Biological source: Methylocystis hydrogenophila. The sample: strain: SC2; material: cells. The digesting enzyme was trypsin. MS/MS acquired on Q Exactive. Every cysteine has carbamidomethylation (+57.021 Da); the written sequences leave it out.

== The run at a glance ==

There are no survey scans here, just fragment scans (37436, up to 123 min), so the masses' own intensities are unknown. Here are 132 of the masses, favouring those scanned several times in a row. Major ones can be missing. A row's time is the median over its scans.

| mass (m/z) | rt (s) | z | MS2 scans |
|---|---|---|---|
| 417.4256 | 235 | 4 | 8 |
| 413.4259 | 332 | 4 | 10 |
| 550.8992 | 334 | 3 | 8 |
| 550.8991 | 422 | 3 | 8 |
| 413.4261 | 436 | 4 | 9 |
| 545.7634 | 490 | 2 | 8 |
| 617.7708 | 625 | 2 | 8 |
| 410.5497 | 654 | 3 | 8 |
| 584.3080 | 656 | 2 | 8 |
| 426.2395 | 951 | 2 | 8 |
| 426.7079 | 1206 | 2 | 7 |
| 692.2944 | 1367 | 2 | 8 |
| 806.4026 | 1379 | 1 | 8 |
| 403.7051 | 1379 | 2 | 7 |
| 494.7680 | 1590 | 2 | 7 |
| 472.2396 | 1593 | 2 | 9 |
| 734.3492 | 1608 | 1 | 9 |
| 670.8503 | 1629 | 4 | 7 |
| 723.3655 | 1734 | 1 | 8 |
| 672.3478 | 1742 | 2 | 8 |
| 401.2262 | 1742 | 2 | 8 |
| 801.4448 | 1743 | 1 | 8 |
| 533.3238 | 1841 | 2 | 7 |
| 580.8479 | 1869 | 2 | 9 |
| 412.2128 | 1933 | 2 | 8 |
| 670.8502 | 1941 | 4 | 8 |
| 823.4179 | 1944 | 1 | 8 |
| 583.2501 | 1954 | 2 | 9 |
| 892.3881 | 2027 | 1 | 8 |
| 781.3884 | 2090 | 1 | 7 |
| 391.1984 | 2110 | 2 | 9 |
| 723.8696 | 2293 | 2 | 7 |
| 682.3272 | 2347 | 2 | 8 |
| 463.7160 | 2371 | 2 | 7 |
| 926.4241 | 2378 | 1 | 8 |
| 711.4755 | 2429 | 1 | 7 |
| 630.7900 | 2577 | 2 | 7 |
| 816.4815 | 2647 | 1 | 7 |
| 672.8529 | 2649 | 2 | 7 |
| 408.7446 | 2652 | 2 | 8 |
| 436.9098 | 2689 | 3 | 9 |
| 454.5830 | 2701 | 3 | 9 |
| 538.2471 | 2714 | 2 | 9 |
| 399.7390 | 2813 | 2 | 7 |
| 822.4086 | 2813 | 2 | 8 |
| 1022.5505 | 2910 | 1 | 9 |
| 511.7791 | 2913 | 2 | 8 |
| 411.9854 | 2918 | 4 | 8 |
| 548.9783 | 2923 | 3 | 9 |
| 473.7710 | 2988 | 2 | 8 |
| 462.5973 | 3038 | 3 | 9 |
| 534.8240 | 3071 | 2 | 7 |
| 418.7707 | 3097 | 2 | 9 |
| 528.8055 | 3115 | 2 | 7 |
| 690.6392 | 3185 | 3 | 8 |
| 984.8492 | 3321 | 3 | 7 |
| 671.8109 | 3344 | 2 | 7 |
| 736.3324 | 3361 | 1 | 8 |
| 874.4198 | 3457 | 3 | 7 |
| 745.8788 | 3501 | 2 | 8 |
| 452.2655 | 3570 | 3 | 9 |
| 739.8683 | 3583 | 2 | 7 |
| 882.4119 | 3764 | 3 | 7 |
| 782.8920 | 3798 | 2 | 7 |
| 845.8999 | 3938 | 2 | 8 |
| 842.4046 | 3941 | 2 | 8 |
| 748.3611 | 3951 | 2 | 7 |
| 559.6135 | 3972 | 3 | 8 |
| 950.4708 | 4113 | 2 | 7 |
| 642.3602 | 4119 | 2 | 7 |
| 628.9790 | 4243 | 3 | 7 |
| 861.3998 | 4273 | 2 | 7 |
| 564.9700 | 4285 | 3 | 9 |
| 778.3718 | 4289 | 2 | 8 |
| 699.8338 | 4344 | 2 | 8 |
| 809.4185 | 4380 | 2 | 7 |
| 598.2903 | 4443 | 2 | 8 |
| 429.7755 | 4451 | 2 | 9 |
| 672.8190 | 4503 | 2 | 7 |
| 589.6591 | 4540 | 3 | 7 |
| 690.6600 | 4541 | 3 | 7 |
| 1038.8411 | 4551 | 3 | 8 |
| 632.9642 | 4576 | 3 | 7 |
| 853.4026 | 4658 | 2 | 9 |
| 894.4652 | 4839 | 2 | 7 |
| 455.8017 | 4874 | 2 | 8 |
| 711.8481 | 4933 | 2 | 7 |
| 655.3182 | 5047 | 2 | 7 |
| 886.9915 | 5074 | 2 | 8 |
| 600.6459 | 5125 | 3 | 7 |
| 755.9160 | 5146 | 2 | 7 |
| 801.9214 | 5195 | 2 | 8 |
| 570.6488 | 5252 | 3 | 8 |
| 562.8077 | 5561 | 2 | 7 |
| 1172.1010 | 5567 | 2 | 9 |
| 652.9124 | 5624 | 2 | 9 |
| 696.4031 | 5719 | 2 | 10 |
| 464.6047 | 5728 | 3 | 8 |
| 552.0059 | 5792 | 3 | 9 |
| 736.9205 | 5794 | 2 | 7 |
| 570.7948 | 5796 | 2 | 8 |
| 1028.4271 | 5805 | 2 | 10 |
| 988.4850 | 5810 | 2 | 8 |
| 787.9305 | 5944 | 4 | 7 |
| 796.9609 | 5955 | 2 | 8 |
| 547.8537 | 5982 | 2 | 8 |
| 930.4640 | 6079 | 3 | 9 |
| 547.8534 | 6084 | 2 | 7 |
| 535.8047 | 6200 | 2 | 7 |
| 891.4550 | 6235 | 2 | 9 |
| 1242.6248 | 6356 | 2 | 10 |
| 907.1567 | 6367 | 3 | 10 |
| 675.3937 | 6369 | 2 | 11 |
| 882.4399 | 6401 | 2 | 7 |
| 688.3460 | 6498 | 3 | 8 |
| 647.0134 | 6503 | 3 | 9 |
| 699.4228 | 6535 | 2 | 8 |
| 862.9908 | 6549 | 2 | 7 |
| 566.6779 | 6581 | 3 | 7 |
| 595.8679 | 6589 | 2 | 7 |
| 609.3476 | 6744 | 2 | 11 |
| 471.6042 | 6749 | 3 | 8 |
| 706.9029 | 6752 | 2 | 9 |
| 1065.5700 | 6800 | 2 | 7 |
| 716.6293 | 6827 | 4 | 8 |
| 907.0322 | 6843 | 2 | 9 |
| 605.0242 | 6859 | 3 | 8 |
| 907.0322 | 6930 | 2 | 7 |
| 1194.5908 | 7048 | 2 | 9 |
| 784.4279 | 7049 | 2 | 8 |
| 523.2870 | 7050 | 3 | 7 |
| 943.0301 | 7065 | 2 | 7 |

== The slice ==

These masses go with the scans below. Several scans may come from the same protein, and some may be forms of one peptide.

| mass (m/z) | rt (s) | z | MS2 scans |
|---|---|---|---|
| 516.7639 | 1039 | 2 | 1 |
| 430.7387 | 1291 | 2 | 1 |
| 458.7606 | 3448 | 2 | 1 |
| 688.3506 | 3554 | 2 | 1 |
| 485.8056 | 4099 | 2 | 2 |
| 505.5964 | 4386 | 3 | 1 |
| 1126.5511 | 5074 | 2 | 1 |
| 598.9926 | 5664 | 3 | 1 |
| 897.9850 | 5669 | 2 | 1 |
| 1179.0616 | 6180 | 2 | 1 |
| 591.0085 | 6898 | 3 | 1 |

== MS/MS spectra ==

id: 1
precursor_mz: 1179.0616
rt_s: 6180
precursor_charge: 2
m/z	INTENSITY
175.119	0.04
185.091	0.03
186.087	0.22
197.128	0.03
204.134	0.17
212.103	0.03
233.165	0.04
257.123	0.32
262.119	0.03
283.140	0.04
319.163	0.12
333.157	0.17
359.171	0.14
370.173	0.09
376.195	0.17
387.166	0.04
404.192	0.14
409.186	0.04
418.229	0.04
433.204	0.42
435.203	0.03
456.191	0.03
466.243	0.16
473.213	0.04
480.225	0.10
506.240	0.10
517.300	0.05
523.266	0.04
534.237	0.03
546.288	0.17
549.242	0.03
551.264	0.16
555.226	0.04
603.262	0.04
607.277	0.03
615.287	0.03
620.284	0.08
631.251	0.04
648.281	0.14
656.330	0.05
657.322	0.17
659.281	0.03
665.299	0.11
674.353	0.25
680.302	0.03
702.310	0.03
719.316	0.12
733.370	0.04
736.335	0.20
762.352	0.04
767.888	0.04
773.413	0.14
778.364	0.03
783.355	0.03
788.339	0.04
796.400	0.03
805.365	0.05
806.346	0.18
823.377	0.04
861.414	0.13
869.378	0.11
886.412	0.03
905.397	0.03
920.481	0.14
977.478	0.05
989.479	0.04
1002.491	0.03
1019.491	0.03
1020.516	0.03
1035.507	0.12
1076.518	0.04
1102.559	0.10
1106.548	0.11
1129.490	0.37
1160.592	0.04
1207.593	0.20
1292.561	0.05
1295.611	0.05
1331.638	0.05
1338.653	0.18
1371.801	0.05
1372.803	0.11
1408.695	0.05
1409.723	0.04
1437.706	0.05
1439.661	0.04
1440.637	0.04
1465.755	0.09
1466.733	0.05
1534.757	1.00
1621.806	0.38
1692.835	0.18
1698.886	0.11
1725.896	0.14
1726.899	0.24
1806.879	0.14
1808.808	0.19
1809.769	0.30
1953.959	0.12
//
Proposed peptides:
1) ANAFFNASPVMTADFVQIGGDGK (confidence 0.99)
From: Cell envelope biogenesis protein LolA (F7D13_03205, A0ABX6EI54, Methylocystis rosea)
Peak labels: int SP 185.091, b2+ 186.087, int PV 197.128, y2+ 204.134, b3+ 257.123, int FN 262.119, y3+ 319.163, int NAF 333.157, int NASP 370.173, b4-NH3+ 387.166, b4+ 404.192, int FFN 409.186, y5+ 433.204, int NAFF 480.225, a5+ 523.266, b5-NH3+ 534.237, y6+ 546.288, b5+ 551.264, b6-NH3+ 648.281, y7-H2O+ 656.330, y7-NH3+ 657.322, b6+ 665.299, y7+ 674.353, b7-NH3+ 719.316, b7+ 736.335, y15++ 767.888, y8+ 773.413, b8-H2O+ 805.365, b8-NH3+ 806.346, b8+ 823.377, y9+ 920.481, y19++ 977.478, b10+ 1019.491, y10+ 1035.507, y11+ 1106.548, y12+ 1207.593, y13+ 1338.653, y14+ 1437.706, y15+ 1534.757, y16+ 1621.806, y17+ 1692.835, y18+ 1806.879, y19+ 1953.959

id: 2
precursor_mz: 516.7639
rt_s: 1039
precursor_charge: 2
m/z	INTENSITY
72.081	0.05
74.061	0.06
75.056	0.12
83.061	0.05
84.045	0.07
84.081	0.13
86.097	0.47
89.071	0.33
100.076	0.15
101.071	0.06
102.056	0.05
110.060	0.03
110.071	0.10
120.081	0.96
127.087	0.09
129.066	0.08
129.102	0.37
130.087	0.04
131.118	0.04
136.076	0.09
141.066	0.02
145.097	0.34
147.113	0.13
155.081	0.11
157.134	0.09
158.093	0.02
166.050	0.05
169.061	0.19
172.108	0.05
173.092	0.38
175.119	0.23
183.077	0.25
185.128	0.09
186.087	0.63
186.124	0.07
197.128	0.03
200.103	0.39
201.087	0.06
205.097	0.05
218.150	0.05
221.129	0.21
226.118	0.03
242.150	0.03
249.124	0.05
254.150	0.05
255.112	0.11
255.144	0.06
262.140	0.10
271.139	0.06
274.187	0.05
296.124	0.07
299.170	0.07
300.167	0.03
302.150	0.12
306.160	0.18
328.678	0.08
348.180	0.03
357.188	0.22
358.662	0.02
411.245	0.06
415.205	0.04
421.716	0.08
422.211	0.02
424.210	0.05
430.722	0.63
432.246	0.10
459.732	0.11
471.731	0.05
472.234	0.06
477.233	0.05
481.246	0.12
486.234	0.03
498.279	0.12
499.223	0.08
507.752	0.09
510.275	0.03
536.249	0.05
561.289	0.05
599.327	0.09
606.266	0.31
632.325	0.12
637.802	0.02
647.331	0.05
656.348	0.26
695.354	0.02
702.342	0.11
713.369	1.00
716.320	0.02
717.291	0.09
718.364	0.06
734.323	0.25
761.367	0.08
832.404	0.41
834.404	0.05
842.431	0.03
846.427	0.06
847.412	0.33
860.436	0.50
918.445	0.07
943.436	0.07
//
Proposed peptides:
1) ATFGGTSHVR (confidence 0.99)
From: Cell envelope biogenesis protein LolA (F7D13_03205, A0ABX6EI54, Methylocystis rosea)
Peak labels: imm. V 72.081, imm. T 74.061, imm. H 110.071, imm. F 120.081, a2+ 145.097, b2-H2O+ 155.081, y1-NH3+ 158.093, b2+ 173.092, y1+ 175.119, int FG 205.097, int TF-CO 221.129, int TF 249.124, y2+ 274.187, y5++ 300.167, b3-H2O+ 302.150, y6++ 328.678, y7-H2O++ 348.180, y7++ 357.188, y3+ 411.245, y8-H2O++ 421.716, y8-NH3++ 422.211, y8++ 430.722, y9++ 481.246, y4+ 498.279, y5+ 599.327, y6+ 656.348, y7-H2O+ 695.354, y7+ 713.369, y8-H2O+ 842.431, y8+ 860.436
Probable second peptide in the scan: AQAEAEGLDK, charge 2, m/z 516.25; its peaks: y1+ 147.113, b2+ 200.103, y2+ 262.140, b3+ 271.139, y4+ 432.246, y5+ 561.289, y6+ 632.325, y7+ 761.367, y8+ 832.404

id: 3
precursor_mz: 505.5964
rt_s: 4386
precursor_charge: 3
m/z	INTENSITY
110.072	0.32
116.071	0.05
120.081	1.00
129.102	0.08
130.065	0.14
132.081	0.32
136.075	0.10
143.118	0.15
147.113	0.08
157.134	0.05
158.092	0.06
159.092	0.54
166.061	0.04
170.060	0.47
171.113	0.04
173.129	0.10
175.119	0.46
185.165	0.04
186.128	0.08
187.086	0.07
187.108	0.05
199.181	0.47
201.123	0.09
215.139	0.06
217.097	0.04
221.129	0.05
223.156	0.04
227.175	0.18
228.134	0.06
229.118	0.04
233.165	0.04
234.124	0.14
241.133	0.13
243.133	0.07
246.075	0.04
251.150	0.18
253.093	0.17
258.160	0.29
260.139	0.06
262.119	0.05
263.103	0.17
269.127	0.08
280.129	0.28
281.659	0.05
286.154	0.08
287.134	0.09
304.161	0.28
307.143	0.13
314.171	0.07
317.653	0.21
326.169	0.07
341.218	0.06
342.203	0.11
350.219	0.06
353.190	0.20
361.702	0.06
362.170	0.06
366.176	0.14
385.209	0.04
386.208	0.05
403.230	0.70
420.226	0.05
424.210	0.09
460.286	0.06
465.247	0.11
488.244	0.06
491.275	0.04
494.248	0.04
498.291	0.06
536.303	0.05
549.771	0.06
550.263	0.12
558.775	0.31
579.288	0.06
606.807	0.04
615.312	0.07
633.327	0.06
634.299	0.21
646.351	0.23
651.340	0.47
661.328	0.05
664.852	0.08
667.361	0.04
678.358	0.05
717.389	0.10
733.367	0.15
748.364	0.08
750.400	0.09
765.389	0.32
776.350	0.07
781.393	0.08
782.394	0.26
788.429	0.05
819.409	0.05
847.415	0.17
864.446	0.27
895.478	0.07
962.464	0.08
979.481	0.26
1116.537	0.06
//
Proposed peptides:
1) WVLHDVNFTVER (confidence 0.99)
From: ABC transporter ATP-binding protein (F7D13_14410, A0ABX6EK23, Methylocystis rosea)
Peak labels: imm. H 110.072, imm. F 120.081, y1-NH3+ 158.092, imm. W 159.092, int TV-CO 173.129, y1+ 175.119, int TV 201.123, int LH-CO 223.156, int VE 229.118, int NF-CO 234.124, int LH 251.150, int HD 253.093, a2+ 258.160, int NF 262.119, b2+ 286.154, y2-NH3+ 287.134, y2+ 304.161, b5++ 326.169, int VLH 350.219, int LHD 366.176, y3-NH3+ 386.208, y3+ 403.230, b7-NH3++ 424.210, int VLHD 465.247, b4+ 536.303, y9-H2O++ 549.771, y9-NH3++ 550.263, y9++ 558.775, y10-NH3++ 606.807, y10++ 615.312, y5-H2O+ 633.327, y5+ 651.340, y11++ 664.852, y6-NH3+ 748.364, b6+ 750.400, y6+ 765.389, b7-NH3+ 847.415, b7+ 864.446, y8-NH3+ 962.464, y8+ 979.481, y9+ 1116.537

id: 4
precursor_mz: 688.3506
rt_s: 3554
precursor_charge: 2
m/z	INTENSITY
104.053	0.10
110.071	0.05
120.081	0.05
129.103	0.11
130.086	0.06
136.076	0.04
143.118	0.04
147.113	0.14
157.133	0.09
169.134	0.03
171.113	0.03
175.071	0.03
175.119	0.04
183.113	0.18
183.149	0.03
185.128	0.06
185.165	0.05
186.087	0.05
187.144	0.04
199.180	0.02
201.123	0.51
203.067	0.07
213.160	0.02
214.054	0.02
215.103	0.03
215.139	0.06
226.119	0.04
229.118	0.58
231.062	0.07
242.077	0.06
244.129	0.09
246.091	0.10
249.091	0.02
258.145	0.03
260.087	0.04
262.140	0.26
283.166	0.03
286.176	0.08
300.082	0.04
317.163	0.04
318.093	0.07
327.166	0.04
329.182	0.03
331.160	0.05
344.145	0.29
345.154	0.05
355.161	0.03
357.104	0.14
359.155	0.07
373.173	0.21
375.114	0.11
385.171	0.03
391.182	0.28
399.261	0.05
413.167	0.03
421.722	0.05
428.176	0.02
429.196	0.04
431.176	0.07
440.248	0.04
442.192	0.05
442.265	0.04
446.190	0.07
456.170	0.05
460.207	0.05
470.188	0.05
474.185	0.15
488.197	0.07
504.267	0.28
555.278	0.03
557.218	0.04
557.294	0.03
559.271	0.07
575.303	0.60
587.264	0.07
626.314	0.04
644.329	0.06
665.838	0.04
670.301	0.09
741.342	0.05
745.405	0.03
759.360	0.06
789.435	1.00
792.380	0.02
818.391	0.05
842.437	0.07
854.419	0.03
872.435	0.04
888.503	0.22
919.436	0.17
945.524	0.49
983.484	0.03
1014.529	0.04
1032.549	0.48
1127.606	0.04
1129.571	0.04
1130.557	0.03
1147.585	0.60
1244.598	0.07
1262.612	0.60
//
Proposed peptides:
1) IDDSGVTIAIEDK (confidence 0.99)
From: Cell envelope biogenesis protein LolA (F7D13_03205, A0ABX6EI54, Methylocystis rosea)
Peak labels: y1-H2O+ 129.103, y1-NH3+ 130.086, y1+ 147.113, int IA-CO 157.133, int DS-CO 175.071, int IA 185.128, int TI-CO 187.144, a2+ 201.123, int DS 203.067, int TI 215.139, b2+ 229.118, int DD 231.062, int DSG-H2O 242.077, y2-H2O+ 244.129, int GVT 258.145, int DSG 260.087, y2+ 262.140, int TIA 286.176, int DDS-H2O 300.082, int DDS 318.093, b3+ 344.145, int DSGV 359.155, y3-H2O+ 373.173, int DDSG 375.114, y3+ 391.182, int TIAI 399.261, b4-H2O+ 413.167, int AIED 429.196, b4+ 431.176, a5+ 460.207, b5-H2O+ 470.188, b5+ 488.197, y4+ 504.267, y5-H2O+ 557.294, a6+ 559.271, y5+ 575.303, b6+ 587.264, b7-H2O+ 670.301, y7+ 789.435, b9-H2O+ 854.419, b9+ 872.435, y8+ 888.503, y9+ 945.524, y10+ 1032.549, y11-H2O+ 1129.571, y11-NH3+ 1130.557, y11+ 1147.585, y12-H2O+ 1244.598, y12+ 1262.612

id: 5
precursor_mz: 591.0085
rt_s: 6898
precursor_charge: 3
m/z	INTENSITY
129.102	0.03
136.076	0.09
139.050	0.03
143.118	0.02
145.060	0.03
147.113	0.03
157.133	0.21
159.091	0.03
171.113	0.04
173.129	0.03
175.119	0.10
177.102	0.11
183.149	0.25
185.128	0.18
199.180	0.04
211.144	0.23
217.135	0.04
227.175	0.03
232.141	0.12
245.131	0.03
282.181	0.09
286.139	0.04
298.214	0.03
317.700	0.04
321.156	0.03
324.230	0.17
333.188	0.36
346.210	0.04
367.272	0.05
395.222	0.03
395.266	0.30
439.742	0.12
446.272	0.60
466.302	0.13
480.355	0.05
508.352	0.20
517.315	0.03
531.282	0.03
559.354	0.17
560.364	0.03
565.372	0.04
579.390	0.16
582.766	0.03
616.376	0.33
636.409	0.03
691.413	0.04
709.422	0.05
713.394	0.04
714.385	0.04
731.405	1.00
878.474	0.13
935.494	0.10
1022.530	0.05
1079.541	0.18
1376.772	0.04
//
Proposed peptides:
1) IAPILALGSGFDGLLTGR (confidence 0.99)
From: ABC transporter ATP-binding protein (F7D13_14410, A0ABX6EK23, Methylocystis rosea)
Peak labels: int LG-CO 143.118, int GS 145.060, a2+ 157.133, int LG 171.113, y1+ 175.119, int PI-CO 183.149, b2+ 185.128, int IL-CO 199.180, int PI 211.144, int IL 227.175, y2+ 232.141, b3+ 282.181, int DGL 286.139, int ILA 298.214, int PIL 324.230, y3+ 333.188, a4+ 367.272, b4+ 395.266, y8++ 439.742, y4+ 446.272, a5+ 480.355, b5+ 508.352, y5+ 559.354, int PILALG 565.372, b6+ 579.390, y6+ 616.376, y7-H2O+ 713.394, y7-NH3+ 714.385, y7+ 731.405, y8+ 878.474, y9+ 935.494, y10+ 1022.530, y11+ 1079.541

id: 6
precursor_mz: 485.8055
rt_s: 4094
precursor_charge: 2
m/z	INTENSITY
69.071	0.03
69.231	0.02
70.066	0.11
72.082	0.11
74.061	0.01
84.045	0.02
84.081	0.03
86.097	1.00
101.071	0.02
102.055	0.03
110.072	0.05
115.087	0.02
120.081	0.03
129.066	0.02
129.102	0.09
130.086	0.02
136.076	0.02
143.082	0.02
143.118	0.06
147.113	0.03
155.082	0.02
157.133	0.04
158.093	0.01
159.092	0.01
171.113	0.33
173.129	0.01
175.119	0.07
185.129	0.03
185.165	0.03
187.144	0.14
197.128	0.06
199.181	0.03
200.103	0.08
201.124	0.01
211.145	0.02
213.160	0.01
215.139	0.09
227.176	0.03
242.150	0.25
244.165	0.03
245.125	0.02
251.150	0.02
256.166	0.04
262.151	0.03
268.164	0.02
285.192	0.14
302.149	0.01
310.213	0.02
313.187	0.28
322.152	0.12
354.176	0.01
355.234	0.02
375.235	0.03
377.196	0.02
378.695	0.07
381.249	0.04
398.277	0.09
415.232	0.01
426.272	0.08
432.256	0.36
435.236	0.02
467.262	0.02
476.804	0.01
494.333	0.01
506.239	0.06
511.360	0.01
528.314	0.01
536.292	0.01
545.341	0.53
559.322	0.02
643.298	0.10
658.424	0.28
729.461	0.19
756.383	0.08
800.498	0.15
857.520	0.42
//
Proposed peptides:
1) IGAAILGLSR (confidence 0.99)
From: ABC transporter ATP-binding protein (F7D13_14410, A0ABX6EK23, Methylocystis rosea)
Peak labels: imm. L/I 86.097, int GA-CO 101.071, int AA-CO 115.087, int GA 129.066, int AA 143.082, a2+ 143.118, int AI-CO 157.133, y1-NH3+ 158.093, b2+ 171.113, int LS-CO 173.129, y1+ 175.119, int AI 185.129, int IL-CO 199.181, int GAA 200.103, int LS 201.124, int IL 227.176, b3+ 242.150, y2-NH3+ 245.125, int AAI 256.166, y2+ 262.151, a4+ 285.192, b4+ 313.187, int AILG 355.234, y3+ 375.235, a5+ 398.277, y4-NH3+ 415.232, b5+ 426.272, y4+ 432.256, precursor-H2O++ 476.804, y5-NH3+ 528.314, y5+ 545.341, y6+ 658.424, y7+ 729.461, y8+ 800.498, y9+ 857.520

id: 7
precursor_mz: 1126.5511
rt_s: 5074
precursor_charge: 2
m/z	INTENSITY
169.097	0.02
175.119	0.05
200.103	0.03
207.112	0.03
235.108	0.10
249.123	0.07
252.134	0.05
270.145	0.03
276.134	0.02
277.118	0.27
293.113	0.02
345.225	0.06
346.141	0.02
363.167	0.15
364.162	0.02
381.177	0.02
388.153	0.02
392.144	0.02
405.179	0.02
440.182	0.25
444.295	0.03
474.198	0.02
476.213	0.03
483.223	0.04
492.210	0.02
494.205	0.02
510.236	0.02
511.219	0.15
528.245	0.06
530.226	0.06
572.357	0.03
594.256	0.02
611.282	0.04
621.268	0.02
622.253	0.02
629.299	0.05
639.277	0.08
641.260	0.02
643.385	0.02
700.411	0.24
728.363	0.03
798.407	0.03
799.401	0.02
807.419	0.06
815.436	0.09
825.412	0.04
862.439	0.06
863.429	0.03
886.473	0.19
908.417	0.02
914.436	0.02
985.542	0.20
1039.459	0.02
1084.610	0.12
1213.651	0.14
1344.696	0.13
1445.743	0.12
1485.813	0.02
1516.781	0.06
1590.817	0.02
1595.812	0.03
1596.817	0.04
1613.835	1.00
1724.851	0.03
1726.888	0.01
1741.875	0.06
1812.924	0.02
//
Proposed peptides:
1) FEYAQPATMEVVADGAQVAVR (confidence 0.99)
From: Cell envelope biogenesis protein LolA (F7D13_03205, A0ABX6EI54, Methylocystis rosea)
Peak labels: int PA 169.097, y1+ 175.119, int AQ 200.103, int YA-CO 207.112, int YA 235.108, a2+ 249.123, int PAT-H2O 252.134, int PAT 270.145, b2+ 277.118, int EY 293.113, y3+ 345.225, int YAQ 363.167, b3+ 440.182, y4+ 444.295, a4+ 483.223, int EYAQ 492.210, b4+ 511.219, int PATME 530.226, y5+ 572.357, a5+ 611.282, b5-H2O+ 621.268, b5-NH3+ 622.253, int PATMEV 629.299, b5+ 639.277, y6+ 643.385, y7+ 700.411, y8-NH3+ 798.407, y16++ 807.419, y8+ 815.436, y17-H2O++ 862.439, y9+ 886.473, b8+ 908.417, y10+ 985.542, b9+ 1039.459, y11+ 1084.610, y12+ 1213.651, y13+ 1344.696, y14+ 1445.743, y15+ 1516.781, y16-H2O+ 1595.812, y16-NH3+ 1596.817, y16+ 1613.835, y17-NH3+ 1724.851, y17+ 1741.875, y18+ 1812.924

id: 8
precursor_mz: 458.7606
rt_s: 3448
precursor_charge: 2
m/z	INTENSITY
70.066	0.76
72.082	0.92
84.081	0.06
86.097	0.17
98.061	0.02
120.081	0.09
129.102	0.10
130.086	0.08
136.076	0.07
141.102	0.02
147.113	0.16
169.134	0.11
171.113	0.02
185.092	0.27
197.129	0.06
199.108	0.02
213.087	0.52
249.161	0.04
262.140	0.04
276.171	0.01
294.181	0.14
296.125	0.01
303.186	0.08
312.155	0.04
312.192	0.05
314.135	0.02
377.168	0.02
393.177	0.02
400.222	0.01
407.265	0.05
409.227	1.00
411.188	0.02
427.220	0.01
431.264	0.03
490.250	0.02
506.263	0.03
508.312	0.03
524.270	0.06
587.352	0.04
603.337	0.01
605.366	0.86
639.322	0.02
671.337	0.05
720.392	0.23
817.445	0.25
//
Proposed peptides:
1) VPDPTLFK (confidence 0.99)
From: Cell envelope biogenesis protein LolA (F7D13_03205, A0ABX6EI54, Methylocystis rosea)
Peak labels: imm. P 70.066, imm. V 72.082, imm. K-NH3 84.081, imm. L/I 86.097, imm. F 120.081, y1-H2O+ 129.102, y1-NH3+ 130.086, y1+ 147.113, a2+ 169.134, int PT-CO 171.113, int PD-CO 185.092, b2+ 197.129, int PT 199.108, int PD 213.087, y2-H2O+ 276.171, y2+ 294.181, int DPT-H2O 296.125, y5++ 303.186, b3+ 312.155, int PTL 312.192, int DPT 314.135, y7-H2O++ 400.222, y3+ 407.265, y7++ 409.227, int PDPT 411.188, int DPTL 427.220, y4+ 508.312, int PDPTL 524.270, y5-H2O+ 587.352, y5+ 605.366, int PDPTLF 671.337, y6+ 720.392, y7+ 817.445

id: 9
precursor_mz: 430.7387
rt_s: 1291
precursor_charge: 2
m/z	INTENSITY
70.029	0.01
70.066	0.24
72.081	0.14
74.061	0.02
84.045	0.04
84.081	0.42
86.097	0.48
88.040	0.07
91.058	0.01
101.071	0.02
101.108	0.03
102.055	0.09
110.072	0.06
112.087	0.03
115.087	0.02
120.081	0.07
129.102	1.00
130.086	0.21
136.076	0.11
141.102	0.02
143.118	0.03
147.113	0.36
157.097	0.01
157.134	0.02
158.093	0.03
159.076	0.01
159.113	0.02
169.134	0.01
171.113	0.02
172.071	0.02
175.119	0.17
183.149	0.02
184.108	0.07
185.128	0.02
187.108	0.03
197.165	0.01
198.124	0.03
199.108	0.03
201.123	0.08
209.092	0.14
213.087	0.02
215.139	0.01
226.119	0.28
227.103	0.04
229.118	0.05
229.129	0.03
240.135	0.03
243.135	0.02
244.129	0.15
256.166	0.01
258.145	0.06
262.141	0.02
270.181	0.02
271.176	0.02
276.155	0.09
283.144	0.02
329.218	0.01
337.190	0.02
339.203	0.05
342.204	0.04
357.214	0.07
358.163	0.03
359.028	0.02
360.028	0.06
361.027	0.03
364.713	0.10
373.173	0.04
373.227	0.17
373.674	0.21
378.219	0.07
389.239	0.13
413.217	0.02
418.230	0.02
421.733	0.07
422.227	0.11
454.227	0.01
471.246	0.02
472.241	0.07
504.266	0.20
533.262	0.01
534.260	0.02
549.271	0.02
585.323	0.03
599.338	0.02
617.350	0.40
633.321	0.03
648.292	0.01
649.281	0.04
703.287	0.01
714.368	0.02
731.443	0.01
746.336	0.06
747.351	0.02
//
Proposed peptides:
1) DKIDLEK (confidence 0.99)
From: Cell envelope biogenesis protein LolA (F7D13_03205, A0ABX6EI54, Methylocystis rosea)
Peak labels: imm. E-H2O 84.045, imm. K-NH3 84.081, imm. L/I 86.097, a1+ 88.040, imm. K 101.108, imm. E 102.055, y1-H2O+ 129.102, y1-NH3+ 130.086, y1+ 147.113, int ID-CO 201.123, int LE-CO 215.139, b2-H2O+ 226.119, b2-NH3+ 227.103, int ID 229.118, int LE 243.135, b2+ 244.129, y2-H2O+ 258.145, y2+ 276.155, a3+ 329.218, b3-H2O+ 339.203, int IDL 342.204, b3+ 357.214, int DLE 358.163, y6-NH3++ 364.713, y6++ 373.227, y3+ 389.239, precursor-H2O++ 421.733, precursor-NH3++ 422.227, b4-H2O+ 454.227, int IDLE 471.246, b4+ 472.241, y4+ 504.266, b5+ 585.323, y5-H2O+ 599.338, y5+ 617.350, b6+ 714.368

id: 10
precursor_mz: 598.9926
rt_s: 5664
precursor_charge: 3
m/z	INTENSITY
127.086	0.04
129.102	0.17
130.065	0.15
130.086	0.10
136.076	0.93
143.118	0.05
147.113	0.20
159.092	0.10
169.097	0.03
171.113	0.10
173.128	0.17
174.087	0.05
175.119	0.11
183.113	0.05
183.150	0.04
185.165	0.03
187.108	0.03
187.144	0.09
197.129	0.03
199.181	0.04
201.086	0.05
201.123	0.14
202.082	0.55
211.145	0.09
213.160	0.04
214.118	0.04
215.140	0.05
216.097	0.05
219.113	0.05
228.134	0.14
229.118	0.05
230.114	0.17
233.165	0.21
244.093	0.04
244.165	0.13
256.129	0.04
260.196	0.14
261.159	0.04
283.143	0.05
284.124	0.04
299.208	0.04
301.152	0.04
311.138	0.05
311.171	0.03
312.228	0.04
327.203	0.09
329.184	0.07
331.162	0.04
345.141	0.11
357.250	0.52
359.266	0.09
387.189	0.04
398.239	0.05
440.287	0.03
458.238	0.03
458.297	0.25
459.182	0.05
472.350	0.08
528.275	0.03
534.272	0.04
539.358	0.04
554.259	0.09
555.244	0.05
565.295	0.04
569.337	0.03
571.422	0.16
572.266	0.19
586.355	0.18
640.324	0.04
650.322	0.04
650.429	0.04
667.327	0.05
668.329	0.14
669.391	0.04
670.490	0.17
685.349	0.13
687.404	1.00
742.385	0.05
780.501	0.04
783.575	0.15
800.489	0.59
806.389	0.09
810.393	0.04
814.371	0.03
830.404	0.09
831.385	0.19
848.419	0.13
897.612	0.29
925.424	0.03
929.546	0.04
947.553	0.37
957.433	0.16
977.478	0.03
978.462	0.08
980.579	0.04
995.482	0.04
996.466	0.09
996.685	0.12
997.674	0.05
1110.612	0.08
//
Proposed peptides:
1) LNTQDLYFITQTPLK (confidence 0.99)
From: Cell envelope biogenesis protein LolA (F7D13_03205, A0ABX6EI54, Methylocystis rosea)
Peak labels: y1-H2O+ 129.102, y1-NH3+ 130.086, imm. Y 136.076, y1+ 147.113, int PL-CO 183.150, int IT-CO 187.144, int IT-H2O 197.129, int DL-CO 201.123, int PL 211.145, int IT 215.140, int NT 216.097, b2+ 228.134, int DL 229.118, int TQ 230.114, int FI-CO 233.165, int QD 244.093, y2+ 260.196, int FI 261.159, int YF-CO 283.143, int YF 311.138, b3-H2O+ 311.171, b3+ 329.184, int TQT 331.162, int TQD 345.141, y3+ 357.250, y4-H2O+ 440.287, y4+ 458.297, int NTQD 459.182, b5-H2O+ 554.259, b5-NH3+ 555.244, b5+ 572.266, y5+ 586.355, b6-NH3+ 668.329, y6-H2O+ 669.391, b6+ 685.349, y6+ 687.404, y7+ 800.489, b7-H2O+ 830.404, b7-NH3+ 831.385, b7+ 848.419, y8-H2O+ 929.546, y8+ 947.553, b8-H2O+ 977.478, b8-NH3+ 978.462, b8+ 995.482, y9+ 1110.612
Probable second peptide in the scan: SNVNLVVIVLK, charge 2, m/z 599.38; its peaks: b2+ 202.082, b3+ 301.152, y3+ 359.266, y4+ 472.350, b5+ 528.275, y6+ 670.490, y7+ 783.575, y8+ 897.612, y9+ 996.685

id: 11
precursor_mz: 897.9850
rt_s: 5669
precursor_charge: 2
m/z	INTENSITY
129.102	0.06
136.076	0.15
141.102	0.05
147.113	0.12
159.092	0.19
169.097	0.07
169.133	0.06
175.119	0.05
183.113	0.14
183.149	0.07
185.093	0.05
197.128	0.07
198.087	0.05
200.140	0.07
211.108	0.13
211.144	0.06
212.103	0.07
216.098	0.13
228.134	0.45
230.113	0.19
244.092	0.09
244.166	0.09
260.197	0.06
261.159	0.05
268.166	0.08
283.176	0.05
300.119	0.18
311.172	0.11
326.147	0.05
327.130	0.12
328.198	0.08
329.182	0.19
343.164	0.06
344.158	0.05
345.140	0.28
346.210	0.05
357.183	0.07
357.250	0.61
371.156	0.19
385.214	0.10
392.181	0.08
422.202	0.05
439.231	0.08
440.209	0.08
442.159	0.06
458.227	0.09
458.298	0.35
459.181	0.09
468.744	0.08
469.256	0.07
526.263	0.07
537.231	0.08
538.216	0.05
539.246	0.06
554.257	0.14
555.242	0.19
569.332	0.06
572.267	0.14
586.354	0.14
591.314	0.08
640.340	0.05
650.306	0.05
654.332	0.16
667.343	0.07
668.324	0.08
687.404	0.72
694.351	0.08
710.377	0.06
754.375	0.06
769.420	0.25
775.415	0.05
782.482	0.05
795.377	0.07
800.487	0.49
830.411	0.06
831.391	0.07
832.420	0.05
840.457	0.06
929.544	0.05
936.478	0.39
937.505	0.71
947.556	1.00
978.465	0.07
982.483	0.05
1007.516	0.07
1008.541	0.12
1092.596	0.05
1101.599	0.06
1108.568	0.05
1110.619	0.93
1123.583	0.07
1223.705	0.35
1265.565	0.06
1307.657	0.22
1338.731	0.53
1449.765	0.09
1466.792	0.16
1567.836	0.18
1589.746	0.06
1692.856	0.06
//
The same neutral mass as scan 10, in a different charge state and at about the same time. The peaks in common include that scan's y2+, y3+, y4+, y5+, y6+, y7+, y8+ and y9+.
Proposed peptides:
1) LNTQDLYFITQTPLK (confidence 0.99)
From: Cell envelope biogenesis protein LolA (F7D13_03205, A0ABX6EI54, Methylocystis rosea)
Peak labels: y1-H2O+ 129.102, imm. Y 136.076, y1+ 147.113, int PL-CO 183.149, int NT-H2O 198.087, a2+ 200.140, b2-NH3+ 211.108, int PL 211.144, int TQ-H2O 212.103, int NT 216.098, b2+ 228.134, int TQ 230.113, int QD 244.092, y2+ 260.197, int FI 261.159, b3-H2O+ 311.172, int NTQ-H2O 326.147, int TQD-H2O 327.130, b3+ 329.182, int NTQ 344.158, int TQD 345.140, y3+ 357.250, int DLY 392.181, b4-H2O+ 439.231, int TQDL 458.227, y4+ 458.298, int NTQD 459.181, int DLYF 539.246, b5-H2O+ 554.257, b5-NH3+ 555.242, y5-NH3+ 569.332, b5+ 572.267, y5+ 586.354, b6-H2O+ 667.343, b6-NH3+ 668.324, y6+ 687.404, y13-H2O++ 775.415, y7-H2O+ 782.482, y7+ 800.487, b7-H2O+ 830.411, b7-NH3+ 831.391, y8-H2O+ 929.544, y8+ 947.556, b8-NH3+ 978.465, b9+ 1108.568, y9+ 1110.619, y10+ 1223.705, y11+ 1338.731, y12-NH3+ 1449.765, y12+ 1466.792, y13+ 1567.836

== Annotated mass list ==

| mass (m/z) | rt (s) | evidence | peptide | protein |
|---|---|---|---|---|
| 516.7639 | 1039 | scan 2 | ATFGGTSHVR | Cell envelope biogenesis protein LolA (A0ABX6EI54) |
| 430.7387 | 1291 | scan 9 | DKIDLEK | Cell envelope biogenesis protein LolA (A0ABX6EI54) |
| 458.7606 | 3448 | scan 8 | VPDPTLFK | Cell envelope biogenesis protein LolA (A0ABX6EI54) |
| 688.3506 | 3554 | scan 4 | IDDSGVTIAIEDK | Cell envelope biogenesis protein LolA (A0ABX6EI54) |
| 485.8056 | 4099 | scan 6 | IGAAILGLSR | ABC transporter ATP-binding protein (A0ABX6EK23) |
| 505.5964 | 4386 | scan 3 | WVLHDVNFTVER | ABC transporter ATP-binding protein (A0ABX6EK23) |
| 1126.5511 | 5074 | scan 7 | FEYAQPATMEVVADGAQVAVR | Cell envelope biogenesis protein LolA (A0ABX6EI54) |
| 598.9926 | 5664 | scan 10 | LNTQDLYFITQTPLK | Cell envelope biogenesis protein LolA (A0ABX6EI54) |
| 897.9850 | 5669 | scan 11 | LNTQDLYFITQTPLK | Cell envelope biogenesis protein LolA (A0ABX6EI54) |
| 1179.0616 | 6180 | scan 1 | ANAFFNASPVMTADFVQIGGDGK | Cell envelope biogenesis protein LolA (A0ABX6EI54) |
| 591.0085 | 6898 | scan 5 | IAPILALGSGFDGLLTGR | ABC transporter ATP-binding protein (A0ABX6EK23) |

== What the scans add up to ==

- Scans 1, 2, 4, 7, 8, 9, 10 and 11: 7 peptides of Cell envelope biogenesis protein LolA (F7D13_03205, A0ABX6EI54, Methylocystis rosea). These scans cover residues 136-158, 174-194, 198-212, 217-223, 232-254 and 289-296 of its 299 residues.
- Scans 3, 5 and 6: 3 peptides of ABC transporter ATP-binding protein (F7D13_14410, A0ABX6EK23, Methylocystis rosea). These scans cover residues 42-53, 91-108 and 113-122 of its 253 residues.